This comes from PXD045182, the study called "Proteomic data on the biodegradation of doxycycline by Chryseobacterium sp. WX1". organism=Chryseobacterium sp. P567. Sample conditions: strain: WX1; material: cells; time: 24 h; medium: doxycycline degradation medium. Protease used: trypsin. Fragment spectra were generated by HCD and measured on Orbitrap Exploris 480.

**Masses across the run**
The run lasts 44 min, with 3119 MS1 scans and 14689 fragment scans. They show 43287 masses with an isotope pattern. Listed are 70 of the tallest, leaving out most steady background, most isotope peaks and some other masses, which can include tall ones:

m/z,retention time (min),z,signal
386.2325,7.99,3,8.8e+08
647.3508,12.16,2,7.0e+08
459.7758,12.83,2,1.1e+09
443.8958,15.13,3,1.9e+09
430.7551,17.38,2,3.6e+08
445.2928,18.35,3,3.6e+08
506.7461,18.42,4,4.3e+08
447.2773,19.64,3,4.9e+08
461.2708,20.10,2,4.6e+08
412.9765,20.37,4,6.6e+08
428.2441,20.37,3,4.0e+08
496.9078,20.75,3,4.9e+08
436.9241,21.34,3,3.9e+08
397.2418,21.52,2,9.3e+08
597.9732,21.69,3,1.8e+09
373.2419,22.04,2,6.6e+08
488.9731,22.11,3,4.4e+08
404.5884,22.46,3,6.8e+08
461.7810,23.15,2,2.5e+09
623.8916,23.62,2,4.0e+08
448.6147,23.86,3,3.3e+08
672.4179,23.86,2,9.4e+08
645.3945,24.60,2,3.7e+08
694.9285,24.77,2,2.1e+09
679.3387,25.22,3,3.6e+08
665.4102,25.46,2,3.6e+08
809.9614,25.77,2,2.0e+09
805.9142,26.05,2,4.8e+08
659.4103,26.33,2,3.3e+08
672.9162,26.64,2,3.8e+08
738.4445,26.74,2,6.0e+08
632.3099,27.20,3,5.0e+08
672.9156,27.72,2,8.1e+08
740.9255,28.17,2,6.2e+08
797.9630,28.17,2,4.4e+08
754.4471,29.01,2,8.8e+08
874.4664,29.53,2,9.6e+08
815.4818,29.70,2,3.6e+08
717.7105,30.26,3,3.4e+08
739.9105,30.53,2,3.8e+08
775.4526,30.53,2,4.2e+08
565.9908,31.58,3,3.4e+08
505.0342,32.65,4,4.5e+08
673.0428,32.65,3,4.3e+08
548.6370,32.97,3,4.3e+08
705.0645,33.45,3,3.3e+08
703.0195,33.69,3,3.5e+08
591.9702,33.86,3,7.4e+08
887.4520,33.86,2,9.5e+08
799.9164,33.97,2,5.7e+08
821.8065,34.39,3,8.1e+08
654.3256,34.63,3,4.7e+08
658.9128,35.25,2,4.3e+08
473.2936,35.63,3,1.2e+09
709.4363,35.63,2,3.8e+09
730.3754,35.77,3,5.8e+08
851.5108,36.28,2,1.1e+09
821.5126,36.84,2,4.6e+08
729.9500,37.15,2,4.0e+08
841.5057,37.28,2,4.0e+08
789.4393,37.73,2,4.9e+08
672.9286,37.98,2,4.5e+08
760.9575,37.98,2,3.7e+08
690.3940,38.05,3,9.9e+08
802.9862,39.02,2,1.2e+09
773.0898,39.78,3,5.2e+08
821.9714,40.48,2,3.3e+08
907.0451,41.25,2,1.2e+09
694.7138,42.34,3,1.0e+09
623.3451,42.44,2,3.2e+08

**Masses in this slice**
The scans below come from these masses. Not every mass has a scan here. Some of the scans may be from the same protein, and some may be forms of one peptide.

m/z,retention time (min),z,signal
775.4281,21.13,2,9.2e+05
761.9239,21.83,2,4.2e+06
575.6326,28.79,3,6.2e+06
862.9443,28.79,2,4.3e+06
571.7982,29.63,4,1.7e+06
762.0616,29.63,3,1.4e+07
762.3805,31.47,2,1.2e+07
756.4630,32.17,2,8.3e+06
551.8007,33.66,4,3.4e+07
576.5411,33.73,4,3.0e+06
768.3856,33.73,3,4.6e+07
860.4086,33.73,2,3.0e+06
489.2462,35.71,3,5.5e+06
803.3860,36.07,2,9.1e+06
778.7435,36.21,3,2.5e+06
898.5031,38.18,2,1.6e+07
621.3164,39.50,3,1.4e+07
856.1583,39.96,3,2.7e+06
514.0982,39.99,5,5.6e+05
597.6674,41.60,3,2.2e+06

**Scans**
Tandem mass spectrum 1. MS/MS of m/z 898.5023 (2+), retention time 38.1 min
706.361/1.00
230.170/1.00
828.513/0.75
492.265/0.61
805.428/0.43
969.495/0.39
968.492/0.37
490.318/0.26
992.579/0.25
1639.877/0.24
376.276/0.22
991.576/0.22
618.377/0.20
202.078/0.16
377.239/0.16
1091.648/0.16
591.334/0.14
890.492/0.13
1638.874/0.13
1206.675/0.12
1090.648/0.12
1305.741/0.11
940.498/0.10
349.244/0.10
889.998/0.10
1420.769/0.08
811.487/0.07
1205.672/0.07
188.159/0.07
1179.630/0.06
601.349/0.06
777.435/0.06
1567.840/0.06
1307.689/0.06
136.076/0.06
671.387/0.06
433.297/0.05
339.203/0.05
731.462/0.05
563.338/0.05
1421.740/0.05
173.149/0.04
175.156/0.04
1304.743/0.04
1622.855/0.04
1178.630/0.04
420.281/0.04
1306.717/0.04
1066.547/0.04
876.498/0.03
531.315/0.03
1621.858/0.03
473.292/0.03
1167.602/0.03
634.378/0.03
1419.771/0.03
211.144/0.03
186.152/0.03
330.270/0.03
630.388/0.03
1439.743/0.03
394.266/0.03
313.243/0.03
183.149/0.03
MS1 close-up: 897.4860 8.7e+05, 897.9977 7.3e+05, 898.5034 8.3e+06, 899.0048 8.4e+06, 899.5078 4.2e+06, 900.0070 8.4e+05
Best match: (+229.16)-FDVDVYPLQNK(+229.16)
Confidence: near certain, 99%
Matched peaks: y1 (376.276) | y2 (490.318) | y3 (618.377) | y4 (731.462) | y5 (828.513) | y6 (991.576) | y7 (1090.648) | y8 (1205.672) | y9 (1304.743) | y10 (1419.771) | b1 (377.239) | b2 (492.265) | b3 (591.334) | b4 (706.361) | b5 (805.428) | b6 (968.492) | b8 (1178.630) | y2-NH3 (473.292) | y3-NH3 (601.349) | y5-NH3 (811.487) | a1 (349.244) | a3 (563.338) | a5 (777.435) | a6 (940.498) | precursor-NH3 2+ (889.998) | int(PL-CO) (183.149) | int(PL) (211.144) | int(PLQ) (339.203) | Y immonium (136.076) | tag ion (230.170) | precursor-NH3 2+ iso1 (890.492) | b6 iso1 (969.495) | y6 iso1 (992.579) | y7 iso1 (1091.648)

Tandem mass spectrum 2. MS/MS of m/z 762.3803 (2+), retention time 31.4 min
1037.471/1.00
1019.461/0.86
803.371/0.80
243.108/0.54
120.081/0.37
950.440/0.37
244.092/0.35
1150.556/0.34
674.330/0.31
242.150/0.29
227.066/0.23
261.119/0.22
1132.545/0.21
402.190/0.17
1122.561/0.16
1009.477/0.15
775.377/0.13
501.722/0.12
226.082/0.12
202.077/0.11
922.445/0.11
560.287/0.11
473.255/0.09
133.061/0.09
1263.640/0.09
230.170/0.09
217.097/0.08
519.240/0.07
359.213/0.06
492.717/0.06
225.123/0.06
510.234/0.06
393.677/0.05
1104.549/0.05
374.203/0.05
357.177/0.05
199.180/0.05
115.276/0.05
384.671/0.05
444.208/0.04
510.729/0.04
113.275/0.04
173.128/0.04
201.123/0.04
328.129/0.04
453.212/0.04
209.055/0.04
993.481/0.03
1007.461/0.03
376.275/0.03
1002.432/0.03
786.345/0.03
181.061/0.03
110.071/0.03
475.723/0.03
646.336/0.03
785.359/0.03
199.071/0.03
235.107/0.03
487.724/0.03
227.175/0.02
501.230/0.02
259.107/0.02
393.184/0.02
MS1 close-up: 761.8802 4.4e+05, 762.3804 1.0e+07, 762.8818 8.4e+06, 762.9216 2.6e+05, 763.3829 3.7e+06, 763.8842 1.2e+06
Best match: (+229.16)-ENSNEFSIIQN
Confidence: near certain, 99%
Matched peaks: y1 (133.061) | y2 (261.119) | y3 (374.203) | b1 (359.213) | b2 (473.255) | b3 (560.287) | b4 (674.330) | b5 (803.371) | b6 (950.440) | b7 (1037.471) | b8 (1150.556) | b9 (1263.640) | y2-H2O (243.108) | y2-NH3 (244.092) | y3-NH3 (357.177) | b5-H2O (785.359) | b5-NH3 (786.345) | b7-H2O (1019.461) | b8-H2O (1132.545) | a4 (646.336) | a5 (775.377) | a6 (922.445) | a7 (1009.477) | a8 (1122.561) | int(SI-CO) (173.128) | int(II-CO) (199.180) | int(SI) (201.123) | int(FS-H2O) (217.097) | int(II) (227.175) | int(FS) (235.107) | int(IQ) (242.150) | F immonium (120.081) | tag ion (230.170)

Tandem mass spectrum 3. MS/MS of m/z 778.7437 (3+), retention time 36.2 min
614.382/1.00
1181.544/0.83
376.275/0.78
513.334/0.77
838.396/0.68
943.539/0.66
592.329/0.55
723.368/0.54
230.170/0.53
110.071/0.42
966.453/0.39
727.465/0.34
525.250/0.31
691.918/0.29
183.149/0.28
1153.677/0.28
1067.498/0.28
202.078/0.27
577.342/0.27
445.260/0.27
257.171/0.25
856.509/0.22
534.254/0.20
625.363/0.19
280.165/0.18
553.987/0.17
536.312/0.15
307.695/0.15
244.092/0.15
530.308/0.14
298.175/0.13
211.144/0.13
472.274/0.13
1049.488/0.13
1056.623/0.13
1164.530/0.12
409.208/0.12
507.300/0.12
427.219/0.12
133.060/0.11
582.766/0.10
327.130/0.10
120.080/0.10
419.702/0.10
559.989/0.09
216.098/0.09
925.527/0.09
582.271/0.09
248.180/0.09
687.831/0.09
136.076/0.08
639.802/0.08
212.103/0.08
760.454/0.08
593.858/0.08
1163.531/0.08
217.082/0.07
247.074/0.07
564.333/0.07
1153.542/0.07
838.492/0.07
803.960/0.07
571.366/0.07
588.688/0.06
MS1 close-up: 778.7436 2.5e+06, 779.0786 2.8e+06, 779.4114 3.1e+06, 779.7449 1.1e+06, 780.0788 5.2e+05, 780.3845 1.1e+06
Best match: (+229.16)-SQFMDQTNPLSEITHK(+229.16)
Confidence: near certain, 99%
Matched peaks: y1 (376.275) | y2 (513.334) | y2 2+ (257.171) | y3 (614.382) | y3 2+ (307.695) | y4 (727.465) | y5 (856.509) | y6 (943.539) | y6 2+ (472.274) | y7 (1056.623) | y8 (1153.677) | y8 2+ (577.342) | b2 (445.260) | b3 (592.329) | b4 (723.368) | b5 (838.396) | b6 (966.453) | b7 (1067.498) | b8 (1181.544) | y5-H2O (838.492) | y6-H2O (925.527) | y9-H2O 2+ (625.363) | b7-H2O (1049.488) | b8-H2O (1163.531) | a3 (564.333) | a8 (1153.542) | int(PL-CO) (183.149) | int(PL) (211.144) | int(NP) (212.103) | int(TN) (216.098) | int(SE) (217.082) | int(DQ) (244.092) | int(MD) (247.074) | int(PLS-H2O) (280.165) | int(PLS) (298.175) | int(PLSE) (427.219) | H immonium (110.071) | F immonium (120.080) | tag ion (230.170)

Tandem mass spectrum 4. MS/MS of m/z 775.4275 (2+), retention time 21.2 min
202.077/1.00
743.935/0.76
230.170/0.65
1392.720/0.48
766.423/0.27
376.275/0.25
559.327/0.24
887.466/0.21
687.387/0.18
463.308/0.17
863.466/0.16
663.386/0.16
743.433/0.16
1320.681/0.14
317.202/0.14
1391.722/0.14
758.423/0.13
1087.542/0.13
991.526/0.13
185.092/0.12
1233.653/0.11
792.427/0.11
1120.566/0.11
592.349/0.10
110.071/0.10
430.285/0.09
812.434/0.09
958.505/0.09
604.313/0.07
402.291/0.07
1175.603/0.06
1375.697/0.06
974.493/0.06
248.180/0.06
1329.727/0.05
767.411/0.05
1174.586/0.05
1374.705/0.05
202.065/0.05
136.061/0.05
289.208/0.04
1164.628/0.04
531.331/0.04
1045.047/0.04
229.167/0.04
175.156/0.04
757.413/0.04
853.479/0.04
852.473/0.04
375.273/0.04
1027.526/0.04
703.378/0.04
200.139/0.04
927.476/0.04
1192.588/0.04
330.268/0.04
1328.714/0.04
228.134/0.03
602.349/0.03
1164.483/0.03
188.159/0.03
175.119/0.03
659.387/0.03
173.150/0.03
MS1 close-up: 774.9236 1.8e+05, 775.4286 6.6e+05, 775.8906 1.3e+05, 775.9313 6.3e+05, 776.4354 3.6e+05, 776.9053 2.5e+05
Best match: (+229.16)-SLEQAEAESK(+229.16)
Confidence: near certain, 99%
Matched peaks: y1 (376.275) | y2 (463.308) | y3 (592.349) | y4 (663.386) | y5 (792.427) | y6 (863.466) | y7 (991.526) | y8 (1120.566) | y9 (1233.653) | b1 (317.202) | b2 (430.285) | b3 (559.327) | b4 (687.387) | b5 (758.423) | b6 (887.466) | b7 (958.505) | b8 (1087.542) | b9 (1174.586) | y7-NH3 (974.493) | a1 (289.208) | a2 (402.291) | a3 (531.331) | a4 (659.387) | precursor-H2O 2+ (766.423) | tag ion (230.170)

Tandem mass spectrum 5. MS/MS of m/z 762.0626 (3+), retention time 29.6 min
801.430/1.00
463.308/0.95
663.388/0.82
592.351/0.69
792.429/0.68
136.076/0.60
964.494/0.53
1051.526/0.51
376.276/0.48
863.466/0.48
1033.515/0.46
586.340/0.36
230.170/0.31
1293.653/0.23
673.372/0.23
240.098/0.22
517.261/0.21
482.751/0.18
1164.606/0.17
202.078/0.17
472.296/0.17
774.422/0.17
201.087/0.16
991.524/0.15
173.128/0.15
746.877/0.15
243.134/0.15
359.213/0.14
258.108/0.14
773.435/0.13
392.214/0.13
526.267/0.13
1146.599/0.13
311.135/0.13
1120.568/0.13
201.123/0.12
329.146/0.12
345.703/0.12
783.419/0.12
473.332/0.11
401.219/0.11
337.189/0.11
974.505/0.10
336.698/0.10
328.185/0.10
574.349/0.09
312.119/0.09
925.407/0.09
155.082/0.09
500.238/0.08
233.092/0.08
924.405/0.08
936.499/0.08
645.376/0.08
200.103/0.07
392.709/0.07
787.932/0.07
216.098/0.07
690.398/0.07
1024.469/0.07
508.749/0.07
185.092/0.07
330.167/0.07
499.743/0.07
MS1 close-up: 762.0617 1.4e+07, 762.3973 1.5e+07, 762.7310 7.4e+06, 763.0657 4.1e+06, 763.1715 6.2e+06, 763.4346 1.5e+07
Compared with scan 4, this peptide measures about 734.33 Da heavier. Shared peaks include that scan's y1, y2, y3, y4, y5, y6, y7 and y8. Shifted by that mass: scan 4's b1 to 1051.526 (b7 here), b2 to 1164.606 (b8 here), b3 to 1293.653 (b9 here).
Best match: (+229.16)-EINSQYSLEQAEAESK(+229.16)
Confidence: near certain, 99%
Matched peaks: y1 (376.276) | y2 (463.308) | y3 (592.351) | y4 (663.388) | y5 (792.429) | y6 (863.466) | y7 (991.524) | y8 (1120.568) | b1 (359.213) | b2 (472.296) | b3 (586.340) | b4 (673.372) | b5 (801.430) | b6 (964.494) | b7 (1051.526) | b8 (1164.606) | b9 (1293.653) | y4-H2O (645.376) | y5-H2O (774.422) | y7-NH3 (974.505) | b5-H2O (783.419) | b7-H2O (1033.515) | b8-H2O (1146.599) | a5 (773.435) | a6 (936.499) | int(SL-CO) (173.128) | int(QA) (200.103) | int(AE) (201.087) | int(SL) (201.123) | int(SQ) (216.098) | int(EQ-H2O) (240.098) | int(LE) (243.134) | int(EQ) (258.108) | int(EQA-H2O) (311.135) | int(EQA) (329.146) | int(SLE) (330.167) | Y immonium (136.076) | tag ion (230.170)

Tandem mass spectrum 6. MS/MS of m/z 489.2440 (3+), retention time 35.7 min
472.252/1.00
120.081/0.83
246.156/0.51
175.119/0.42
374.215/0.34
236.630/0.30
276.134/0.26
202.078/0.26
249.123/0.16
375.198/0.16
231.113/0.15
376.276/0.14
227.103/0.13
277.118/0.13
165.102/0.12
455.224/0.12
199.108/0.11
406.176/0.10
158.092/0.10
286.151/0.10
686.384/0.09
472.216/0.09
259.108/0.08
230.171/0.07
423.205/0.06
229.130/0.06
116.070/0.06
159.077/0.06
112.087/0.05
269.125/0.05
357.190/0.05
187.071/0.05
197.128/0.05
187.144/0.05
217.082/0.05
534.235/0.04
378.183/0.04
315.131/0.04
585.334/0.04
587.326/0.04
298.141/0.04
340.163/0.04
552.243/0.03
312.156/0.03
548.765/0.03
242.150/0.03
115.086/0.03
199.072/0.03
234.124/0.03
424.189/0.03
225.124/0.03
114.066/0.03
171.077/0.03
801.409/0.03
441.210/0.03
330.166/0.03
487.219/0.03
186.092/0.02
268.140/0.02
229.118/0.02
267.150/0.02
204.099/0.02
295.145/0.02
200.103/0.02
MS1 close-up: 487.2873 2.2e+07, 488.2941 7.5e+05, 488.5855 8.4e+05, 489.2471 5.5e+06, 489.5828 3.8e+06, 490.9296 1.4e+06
Best match: EFFQLDTLPEAR
Confidence: very likely, 90%
Matched peaks: y1 (175.119) | y2 (246.156) | y3 (375.198) | y4 (472.252) | y4 2+ (236.630) | y5 (585.334) | y6 (686.384) | y7 (801.409) | b2 (277.118) | b3 (424.189) | b4 (552.243) | y1-NH3 (158.092) | y2-NH3 (229.130) | y3-H2O (357.190) | y4-NH3 (455.224) | b2-H2O (259.108) | b3-H2O (406.176) | b4-H2O (534.235) | a2 (249.123) | int(DT-H2O) (199.072) | int(PE-CO) (199.108) | int(DT) (217.082) | int(PE) (227.103) | int(LD) (229.118) | int(QL) (242.150) | int(FF-CO) (267.150) | int(FQ) (276.134) | int(FF) (295.145) | int(PEA) (298.141) | int(LDT-H2O) (312.156) | int(LDT) (330.166) | int(FFQ) (423.205) | R-NH3 immonium (112.087) | F immonium (120.081)

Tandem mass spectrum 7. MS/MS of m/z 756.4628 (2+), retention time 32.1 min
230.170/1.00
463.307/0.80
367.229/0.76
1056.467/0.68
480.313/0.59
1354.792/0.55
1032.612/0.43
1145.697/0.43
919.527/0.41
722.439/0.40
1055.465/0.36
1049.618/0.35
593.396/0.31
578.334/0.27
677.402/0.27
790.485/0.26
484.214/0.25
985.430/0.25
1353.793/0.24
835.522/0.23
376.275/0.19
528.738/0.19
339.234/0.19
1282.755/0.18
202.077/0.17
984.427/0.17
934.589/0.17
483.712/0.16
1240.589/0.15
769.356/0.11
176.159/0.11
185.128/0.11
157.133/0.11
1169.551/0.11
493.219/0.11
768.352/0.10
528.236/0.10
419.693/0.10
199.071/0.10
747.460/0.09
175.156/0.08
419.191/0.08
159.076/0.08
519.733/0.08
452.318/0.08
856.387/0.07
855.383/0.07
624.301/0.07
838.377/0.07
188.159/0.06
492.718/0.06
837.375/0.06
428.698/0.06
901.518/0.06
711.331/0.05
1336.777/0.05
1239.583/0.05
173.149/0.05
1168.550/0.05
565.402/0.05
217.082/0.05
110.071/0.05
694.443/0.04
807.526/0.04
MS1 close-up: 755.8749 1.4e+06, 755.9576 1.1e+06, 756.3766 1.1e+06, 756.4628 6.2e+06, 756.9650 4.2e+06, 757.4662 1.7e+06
Best match: (+229.16)-HLIELVN(+0.98)SK(+229.16)
Confidence: near certain, 99%
Matched peaks: y1 (376.275) | y2 (463.307) | y3 (578.334) | y4 (677.402) | y5 (790.485) | y6 (919.527) | y7 (1032.612) | y8 (1145.697) | b1 (367.229) | b2 (480.313) | b3 (593.396) | b4 (722.439) | b5 (835.522) | b6 (934.589) | b7 (1049.618) | y6-H2O (901.518) | a1 (339.234) | a2 (452.318) | a3 (565.402) | a4 (694.443) | a5 (807.526) | precursor-H2O 2+ (747.460) | H immonium (110.071) | tag ion (230.170)

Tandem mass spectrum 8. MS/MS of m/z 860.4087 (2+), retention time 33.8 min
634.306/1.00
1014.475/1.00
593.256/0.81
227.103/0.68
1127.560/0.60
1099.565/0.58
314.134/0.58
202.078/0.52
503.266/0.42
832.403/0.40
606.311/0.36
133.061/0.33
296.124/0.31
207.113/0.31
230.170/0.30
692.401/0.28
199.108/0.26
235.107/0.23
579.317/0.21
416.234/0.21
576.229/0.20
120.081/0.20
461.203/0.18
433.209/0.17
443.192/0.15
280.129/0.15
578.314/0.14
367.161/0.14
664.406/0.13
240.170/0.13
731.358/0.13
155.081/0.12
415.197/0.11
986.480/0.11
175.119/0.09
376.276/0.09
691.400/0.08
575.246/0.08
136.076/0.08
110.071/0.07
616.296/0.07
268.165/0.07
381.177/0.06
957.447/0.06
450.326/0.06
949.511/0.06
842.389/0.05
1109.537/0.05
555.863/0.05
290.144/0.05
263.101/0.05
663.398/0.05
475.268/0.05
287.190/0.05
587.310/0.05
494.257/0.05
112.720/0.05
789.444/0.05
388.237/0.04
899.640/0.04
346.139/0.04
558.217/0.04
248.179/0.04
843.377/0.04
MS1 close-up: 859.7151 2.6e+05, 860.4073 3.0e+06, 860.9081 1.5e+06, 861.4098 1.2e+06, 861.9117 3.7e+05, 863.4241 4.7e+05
Best match: (+229.16)-GESMPEPGIPESFN
Confidence: near certain, 98%
Matched peaks: y1 (133.061) | y2 (280.129) | y3 (367.161) | y5 (593.256) | b1 (287.190) | b2 (416.234) | b3 (503.266) | b4 (634.306) | b5 (731.358) | b7 (957.447) | b8 (1014.475) | b9 (1127.560) | y2-NH3 (263.101) | y5-H2O (575.246) | y5-NH3 (576.229) | b4-H2O (616.296) | b6-H2O (842.389) | a2 (388.237) | a3 (475.268) | a4 (606.311) | a8 (986.480) | a9 (1099.565) | int(PG) (155.081) | int(PE-CO) (199.108) | int(SF-CO) (207.113) | int(PE) (227.103) | int(SF) (235.107) | int(PGI) (268.165) | int(PES-H2O) (296.124) | int(PES) (314.134) | int(PEPG) (381.177) | int(PESF) (461.203) | int(PEPGI) (494.257) | F immonium (120.081) | tag ion (230.170)

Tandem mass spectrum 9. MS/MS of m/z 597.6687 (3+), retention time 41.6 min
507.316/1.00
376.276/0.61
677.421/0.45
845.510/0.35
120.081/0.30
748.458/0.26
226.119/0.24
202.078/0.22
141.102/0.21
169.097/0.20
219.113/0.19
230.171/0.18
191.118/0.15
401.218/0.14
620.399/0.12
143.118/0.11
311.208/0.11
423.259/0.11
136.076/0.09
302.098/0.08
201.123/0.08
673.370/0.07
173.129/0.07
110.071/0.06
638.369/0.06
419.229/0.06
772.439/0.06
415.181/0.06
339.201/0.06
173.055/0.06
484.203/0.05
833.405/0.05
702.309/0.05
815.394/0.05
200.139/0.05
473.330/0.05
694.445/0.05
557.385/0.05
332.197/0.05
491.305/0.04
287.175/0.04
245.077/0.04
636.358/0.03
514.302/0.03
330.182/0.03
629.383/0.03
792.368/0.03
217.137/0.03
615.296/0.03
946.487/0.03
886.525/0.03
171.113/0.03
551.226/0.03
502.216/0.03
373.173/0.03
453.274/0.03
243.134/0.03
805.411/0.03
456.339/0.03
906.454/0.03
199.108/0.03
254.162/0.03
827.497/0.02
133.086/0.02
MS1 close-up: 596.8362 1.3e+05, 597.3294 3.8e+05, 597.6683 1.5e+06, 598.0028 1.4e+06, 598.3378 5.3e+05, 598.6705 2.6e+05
Best match: FAISIGDELPAGIMK(+229.16)
Confidence: near certain, 99%
Matched peaks: y1 (376.276) | y2 (507.316) | y2 2+ (254.162) | y3 (620.399) | y4 (677.421) | y5 (748.458) | y6 (845.510) | y6 2+ (423.259) | b2 (219.113) | b3 (332.197) | b4 (419.229) | b8 (833.405) | b9 (946.487) | b4-H2O (401.218) | b5-H2O (514.302) | b8-H2O (815.394) | a2 (191.118) | a8 (805.411) | int(PA-CO) (141.102) | int(IG-CO) (143.118) | int(PA) (169.097) | int(IG) (171.113) | int(GD) (173.055) | int(IS-CO) (173.129) | int(IS) (201.123) | int(PAG) (226.119) | int(EL) (243.134) | int(DE) (245.077) | int(GDE) (302.098) | int(LPAG) (339.201) | int(SIGD) (373.173) | int(IGDE) (415.181) | F immonium (120.081) | tag ion (230.171)

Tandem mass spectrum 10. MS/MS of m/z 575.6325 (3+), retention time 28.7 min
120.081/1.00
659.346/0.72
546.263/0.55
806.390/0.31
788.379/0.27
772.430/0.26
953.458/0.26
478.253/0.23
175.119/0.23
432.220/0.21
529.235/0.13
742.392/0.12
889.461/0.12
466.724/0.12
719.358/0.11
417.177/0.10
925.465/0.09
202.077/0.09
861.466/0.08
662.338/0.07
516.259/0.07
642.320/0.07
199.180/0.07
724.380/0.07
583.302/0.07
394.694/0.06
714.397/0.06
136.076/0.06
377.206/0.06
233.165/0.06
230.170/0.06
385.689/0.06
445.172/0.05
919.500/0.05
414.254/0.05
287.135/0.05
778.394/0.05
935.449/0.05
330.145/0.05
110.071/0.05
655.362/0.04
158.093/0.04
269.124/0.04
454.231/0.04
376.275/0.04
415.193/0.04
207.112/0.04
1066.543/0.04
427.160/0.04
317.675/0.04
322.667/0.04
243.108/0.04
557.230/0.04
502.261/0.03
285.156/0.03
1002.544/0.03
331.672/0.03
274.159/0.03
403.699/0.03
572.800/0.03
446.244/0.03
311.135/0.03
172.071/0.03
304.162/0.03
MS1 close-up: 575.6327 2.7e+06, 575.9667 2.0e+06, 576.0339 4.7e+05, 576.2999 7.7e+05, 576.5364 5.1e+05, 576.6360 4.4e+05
Best match: (+229.16)-M(+15.99)TPSGSFIINGAER
Confidence: near certain, 99%
Matched peaks: y1 (175.119) | y2 (304.162) | y4 (432.220) | y5 (546.263) | y6 (659.346) | y7 (772.430) | y8 (919.500) | b1 (377.206) | b2 (478.253) | b4 (662.338) | b5 (719.358) | b6 (806.390) | b7 (953.458) | b8 (1066.543) | y1-NH3 (158.093) | y2-NH3 (287.135) | y4-NH3 (415.193) | y5-NH3 (529.235) | y6-NH3 (642.320) | b2-CH4SO (414.254) | b5-CH4SO (655.362) | b6-CH4SO (742.392) | b6-H2O (788.379) | b7-CH4SO (889.461) | b7-H2O (935.449) | b8-CH4SO (1002.544) | a6 (778.394) | a7 (925.465) | int(NG) (172.071) | int(NGA) (243.108) | int(ING) (285.156) | F immonium (120.081) | tag ion (230.170)

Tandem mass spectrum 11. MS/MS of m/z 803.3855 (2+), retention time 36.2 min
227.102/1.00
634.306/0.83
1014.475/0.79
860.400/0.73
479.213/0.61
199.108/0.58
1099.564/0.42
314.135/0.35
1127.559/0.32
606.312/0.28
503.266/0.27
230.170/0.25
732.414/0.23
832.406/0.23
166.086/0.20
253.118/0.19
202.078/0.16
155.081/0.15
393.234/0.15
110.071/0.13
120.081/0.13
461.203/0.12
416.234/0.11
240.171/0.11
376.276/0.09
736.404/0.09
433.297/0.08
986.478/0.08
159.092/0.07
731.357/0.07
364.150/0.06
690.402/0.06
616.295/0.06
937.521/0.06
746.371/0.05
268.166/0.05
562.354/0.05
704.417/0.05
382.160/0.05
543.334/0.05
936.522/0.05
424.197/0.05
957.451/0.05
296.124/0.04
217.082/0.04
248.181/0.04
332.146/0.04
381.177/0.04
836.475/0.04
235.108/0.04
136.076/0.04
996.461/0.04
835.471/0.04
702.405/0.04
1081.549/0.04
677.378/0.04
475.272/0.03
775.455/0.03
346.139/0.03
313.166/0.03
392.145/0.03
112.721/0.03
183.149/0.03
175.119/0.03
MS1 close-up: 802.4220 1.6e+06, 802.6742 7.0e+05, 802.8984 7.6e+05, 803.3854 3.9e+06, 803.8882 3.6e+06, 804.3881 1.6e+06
Relative to scan 8, the neutral mass is about 114.05 Da lighter. Shared peaks include that scan's b2, b3, b4, b5, b7, b8 and b9. Shifted by that mass: scan 8's y2 to 166.086 (y1 here), y3 to 253.118 (y2 here), y5 to 479.213 (y4 here).
Best match: (+229.16)-GESMPEPGIPESF
Confidence: near certain, 99%
Matched peaks: y1 (166.086) | y2 (253.118) | y3 (382.160) | y4 (479.213) | y7 (746.371) | b2 (416.234) | b3 (503.266) | b4 (634.306) | b5 (731.357) | b6 (860.400) | b7 (957.451) | b8 (1014.475) | b9 (1127.559) | y2-H2O (235.108) | y3-H2O (364.150) | y4-H2O (461.203) | b4-H2O (616.295) | b8-H2O (996.461) | a3 (475.272) | a4 (606.312) | a6 (832.406) | a8 (986.478) | a9 (1099.564) | int(PG) (155.081) | int(PE-CO) (199.108) | int(ES) (217.082) | int(PE) (227.102) | int(PGI) (268.166) | int(PES-H2O) (296.124) | int(PES) (314.135) | int(PEPG) (381.177) | F immonium (120.081) | tag ion (230.170)

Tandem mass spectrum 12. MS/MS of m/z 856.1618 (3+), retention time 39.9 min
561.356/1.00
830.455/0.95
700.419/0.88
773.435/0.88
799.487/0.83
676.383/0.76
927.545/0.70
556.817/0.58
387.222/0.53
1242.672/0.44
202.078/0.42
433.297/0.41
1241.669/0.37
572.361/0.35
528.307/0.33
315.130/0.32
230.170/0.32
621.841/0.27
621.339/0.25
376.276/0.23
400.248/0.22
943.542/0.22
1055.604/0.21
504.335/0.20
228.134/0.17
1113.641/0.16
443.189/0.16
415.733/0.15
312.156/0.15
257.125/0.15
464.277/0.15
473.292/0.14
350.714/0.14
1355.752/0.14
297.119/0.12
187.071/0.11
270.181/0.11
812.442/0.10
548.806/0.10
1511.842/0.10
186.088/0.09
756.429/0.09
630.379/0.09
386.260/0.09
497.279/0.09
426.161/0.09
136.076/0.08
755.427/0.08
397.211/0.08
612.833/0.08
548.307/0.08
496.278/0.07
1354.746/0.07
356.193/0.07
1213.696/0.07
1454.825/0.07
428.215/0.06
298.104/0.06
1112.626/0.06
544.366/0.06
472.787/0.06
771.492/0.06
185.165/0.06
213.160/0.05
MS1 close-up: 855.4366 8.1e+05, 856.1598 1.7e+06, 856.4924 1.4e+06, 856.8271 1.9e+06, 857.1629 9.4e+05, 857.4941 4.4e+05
Best match: (+229.16)-GVSVQVQQGEIVGLLGPN(+0.98)GAGK(+229.16)
Confidence: near certain, 99%
Matched peaks: y1 (376.276) | y2 (433.297) | y3 (504.335) | y4 (561.356) | y5 (676.383) | y6 (773.435) | y6 2+ (387.222) | y7 (830.455) | y7 2+ (415.733) | y8 (943.542) | y10 (1113.641) | y14 2+ (756.429) | b2 (386.260) | b3 (473.292) | b4 (572.361) | b5 (700.419) | b6 (799.487) | b7 (927.545) | b8 (1055.604) | b9 (1112.626) | b10 (1241.669) | b11 (1354.746) | a4 (544.366) | a6 (771.492) | int(IV-CO) (185.165) | int(QG) (186.088) | int(GE) (187.071) | int(IV) (213.160) | int(VQ) (228.134) | int(QQ) (257.125) | int(IVG) (270.181) | int(QGE-H2O) (297.119) | int(QGE) (315.130) | int(QVQ) (356.193) | int(QGEI) (428.215) | int(QQGE) (443.189) | tag ion (230.170) | b10 iso1 (1242.672)

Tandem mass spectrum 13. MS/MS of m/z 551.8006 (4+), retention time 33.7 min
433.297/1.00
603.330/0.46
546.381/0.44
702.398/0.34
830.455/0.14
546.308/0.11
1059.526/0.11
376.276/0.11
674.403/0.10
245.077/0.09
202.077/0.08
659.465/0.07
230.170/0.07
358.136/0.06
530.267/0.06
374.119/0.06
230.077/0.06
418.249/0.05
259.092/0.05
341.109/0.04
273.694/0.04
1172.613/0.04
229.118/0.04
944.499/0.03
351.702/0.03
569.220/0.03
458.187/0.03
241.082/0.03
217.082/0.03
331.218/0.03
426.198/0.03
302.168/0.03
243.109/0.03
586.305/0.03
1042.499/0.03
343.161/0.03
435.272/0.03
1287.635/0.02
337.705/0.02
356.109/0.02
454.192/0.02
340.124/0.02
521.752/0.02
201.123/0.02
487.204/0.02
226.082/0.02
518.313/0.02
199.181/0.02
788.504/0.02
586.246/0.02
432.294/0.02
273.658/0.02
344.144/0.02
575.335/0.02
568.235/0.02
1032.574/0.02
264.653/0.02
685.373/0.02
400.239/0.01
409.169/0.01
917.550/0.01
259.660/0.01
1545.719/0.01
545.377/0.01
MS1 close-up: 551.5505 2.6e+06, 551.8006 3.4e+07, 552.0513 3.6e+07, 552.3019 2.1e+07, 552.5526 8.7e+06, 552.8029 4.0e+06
Best match: (+229.16)-TSQGVQNDLDEEIIGK(+229.16)
Confidence: near certain, 99%
Matched peaks: y1 (376.276) | y2 (433.297) | y3 (546.381) | y3 2+ (273.694) | y4 (659.465) | y5 (788.504) | y6 (917.550) | y7 (1032.574) | b1 (331.218) | b2 (418.249) | b3 (546.308) | b4 (603.330) | b5 (702.398) | b6 (830.455) | b7 (944.499) | b8 (1059.526) | b9 (1172.613) | b10 (1287.635) | b12 (1545.719) | b2-H2O (400.239) | b4-NH3 (586.305) | b5-NH3 (685.373) | b8-NH3 (1042.499) | a3 (518.313) | a4 (575.335) | a5 (674.403) | int(DL-CO) (201.123) | int(DE-CO) (217.082) | int(DL) (229.118) | int(ND) (230.077) | int(EE-H2O) (241.082) | int(QN) (243.109) | int(DE) (245.077) | int(EE) (259.092) | int(NDL) (343.161) | int(DLD) (344.144) | int(DEE-H2O) (356.109) | int(QND) (358.136) | int(DEE) (374.119) | int(NDLD) (458.187) | int(LDEE) (487.204) | tag ion (230.170)

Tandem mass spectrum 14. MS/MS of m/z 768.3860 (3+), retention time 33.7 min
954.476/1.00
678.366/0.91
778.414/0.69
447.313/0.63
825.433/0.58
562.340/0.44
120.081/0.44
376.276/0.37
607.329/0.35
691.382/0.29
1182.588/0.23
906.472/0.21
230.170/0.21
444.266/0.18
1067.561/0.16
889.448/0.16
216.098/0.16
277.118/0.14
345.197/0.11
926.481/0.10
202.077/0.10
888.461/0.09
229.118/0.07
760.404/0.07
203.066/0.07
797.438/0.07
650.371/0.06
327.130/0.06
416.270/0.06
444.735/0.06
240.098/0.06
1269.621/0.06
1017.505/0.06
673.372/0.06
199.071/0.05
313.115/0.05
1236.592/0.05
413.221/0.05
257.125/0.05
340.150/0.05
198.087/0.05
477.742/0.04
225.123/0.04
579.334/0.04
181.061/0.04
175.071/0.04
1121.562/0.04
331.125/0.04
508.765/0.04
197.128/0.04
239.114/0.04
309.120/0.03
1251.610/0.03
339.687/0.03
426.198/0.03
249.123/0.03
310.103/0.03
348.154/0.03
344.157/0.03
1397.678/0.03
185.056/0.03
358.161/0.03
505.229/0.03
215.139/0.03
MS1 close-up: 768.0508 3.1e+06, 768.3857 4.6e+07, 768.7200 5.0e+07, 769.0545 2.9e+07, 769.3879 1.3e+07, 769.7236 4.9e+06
Best match: (+229.16)-DVYAFEIDSQQSEDAK(+229.16)
Confidence: near certain, 99%
Matched peaks: y1 (376.276) | y2 (447.313) | y3 (562.340) | y4 (691.382) | y5 (778.414) | y6 (906.472) | y8 (1121.562) | y9 (1236.592) | b1 (345.197) | b2 (444.266) | b3 (607.329) | b4 (678.366) | b5 (825.433) | b6 (954.476) | b7 (1067.561) | b8 (1182.588) | b9 (1269.621) | b10 (1397.678) | y4-H2O (673.372) | y5-H2O (760.404) | y6-H2O (888.461) | y6-NH3 (889.448) | y6-H2O 2+ (444.735) | y7-NH3 (1017.505) | y7-H2O 2+ (508.765) | b9-H2O (1251.610) | a2 (416.270) | a3 (579.334) | a4 (650.371) | a5 (797.438) | a6 (926.481) | int(DS-CO) (175.071) | int(DS-H2O) (185.056) | int(SQ-H2O) (198.087) | int(DS) (203.066) | int(SQ) (216.098) | int(ID) (229.118) | int(FE-CO) (249.123) | int(QQ) (257.125) | int(FE) (277.118) | int(DSQ-H2O) (313.115) | int(DSQ) (331.125) | int(EID-H2O) (340.150) | int(SQQ) (344.157) | int(AFE) (348.154) | int(EID) (358.161) | int(FEID) (505.229) | F immonium (120.081) | tag ion (230.170)

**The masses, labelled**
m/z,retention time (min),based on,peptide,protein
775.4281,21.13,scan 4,(+229.16)-SLEQAEAESK(+229.16),lptB
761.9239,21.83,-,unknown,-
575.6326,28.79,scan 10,(+229.16)-M(+15.99)TPSGSFIINGAER,rpoB
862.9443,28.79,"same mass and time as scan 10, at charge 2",(+229.16)-M(+15.99)TPSGSFIINGAER,rpoB
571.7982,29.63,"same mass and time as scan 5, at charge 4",(+229.16)-EINSQYSLEQAEAESK(+229.16),lptB
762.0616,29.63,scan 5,(+229.16)-EINSQYSLEQAEAESK(+229.16),lptB
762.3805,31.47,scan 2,(+229.16)-ENSNEFSIIQN,rpoB
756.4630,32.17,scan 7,(+229.16)-HLIELVN(+0.98)SK(+229.16),rpoB
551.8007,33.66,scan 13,(+229.16)-TSQGVQNDLDEEIIGK(+229.16),rpoB
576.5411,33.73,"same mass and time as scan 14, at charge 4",(+229.16)-DVYAFEIDSQQSEDAK(+229.16),MvdD family ATP-grasp ribosomal peptide maturase (A0A411DIW1)
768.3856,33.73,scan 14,(+229.16)-DVYAFEIDSQQSEDAK(+229.16),MvdD family ATP-grasp ribosomal peptide maturase (A0A411DIW1)
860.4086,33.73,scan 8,(+229.16)-GESMPEPGIPESFN,rpoB
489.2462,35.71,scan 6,EFFQLDTLPEAR,rpoB
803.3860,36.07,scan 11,(+229.16)-GESMPEPGIPESF,rpoB
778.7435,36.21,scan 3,(+229.16)-SQFMDQTNPLSEITHK(+229.16),rpoB
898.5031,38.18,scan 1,(+229.16)-FDVDVYPLQNK(+229.16),MvdD family ATP-grasp ribosomal peptide maturase (A0A411DIW1)
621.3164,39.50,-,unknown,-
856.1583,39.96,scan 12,(+229.16)-GVSVQVQQGEIVGLLGPN(+0.98)GAGK(+229.16),lptB
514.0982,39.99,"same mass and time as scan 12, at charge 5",(+229.16)-GVSVQVQQGEIVGLLGPN(+0.98)GAGK(+229.16),lptB
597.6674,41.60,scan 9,FAISIGDELPAGIMK(+229.16),rpoB

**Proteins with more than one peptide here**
- Scans 1 and 14: 2 peptides of MvdD family ATP-grasp ribosomal peptide maturase (EU348_03705, A0A411DIW1, Chryseobacterium indologenes). These scans cover residues 33-43 and 224-239 of its 334 residues.
- Scans 2, 3, 6, 7, 8, 9, 10, 11 and 13: 9 peptides of DNA-directed RNA polymerase subunit beta (rpoB, A0A411DI75, Chryseobacterium indologenes). These scans cover residues 38-49, 132-145, 302-312, 394-402, 475-490, 949-964, 1020-1034 and 1243-1256 of its 1273 residues.
- Scans 4, 5 and 12: 3 peptides of Lipopolysaccharide export system ATP-binding protein LptB (lptB, A0A411DJI5, Chryseobacterium indologenes). These scans cover residues 20-41 and 321-336 of its 353 residues.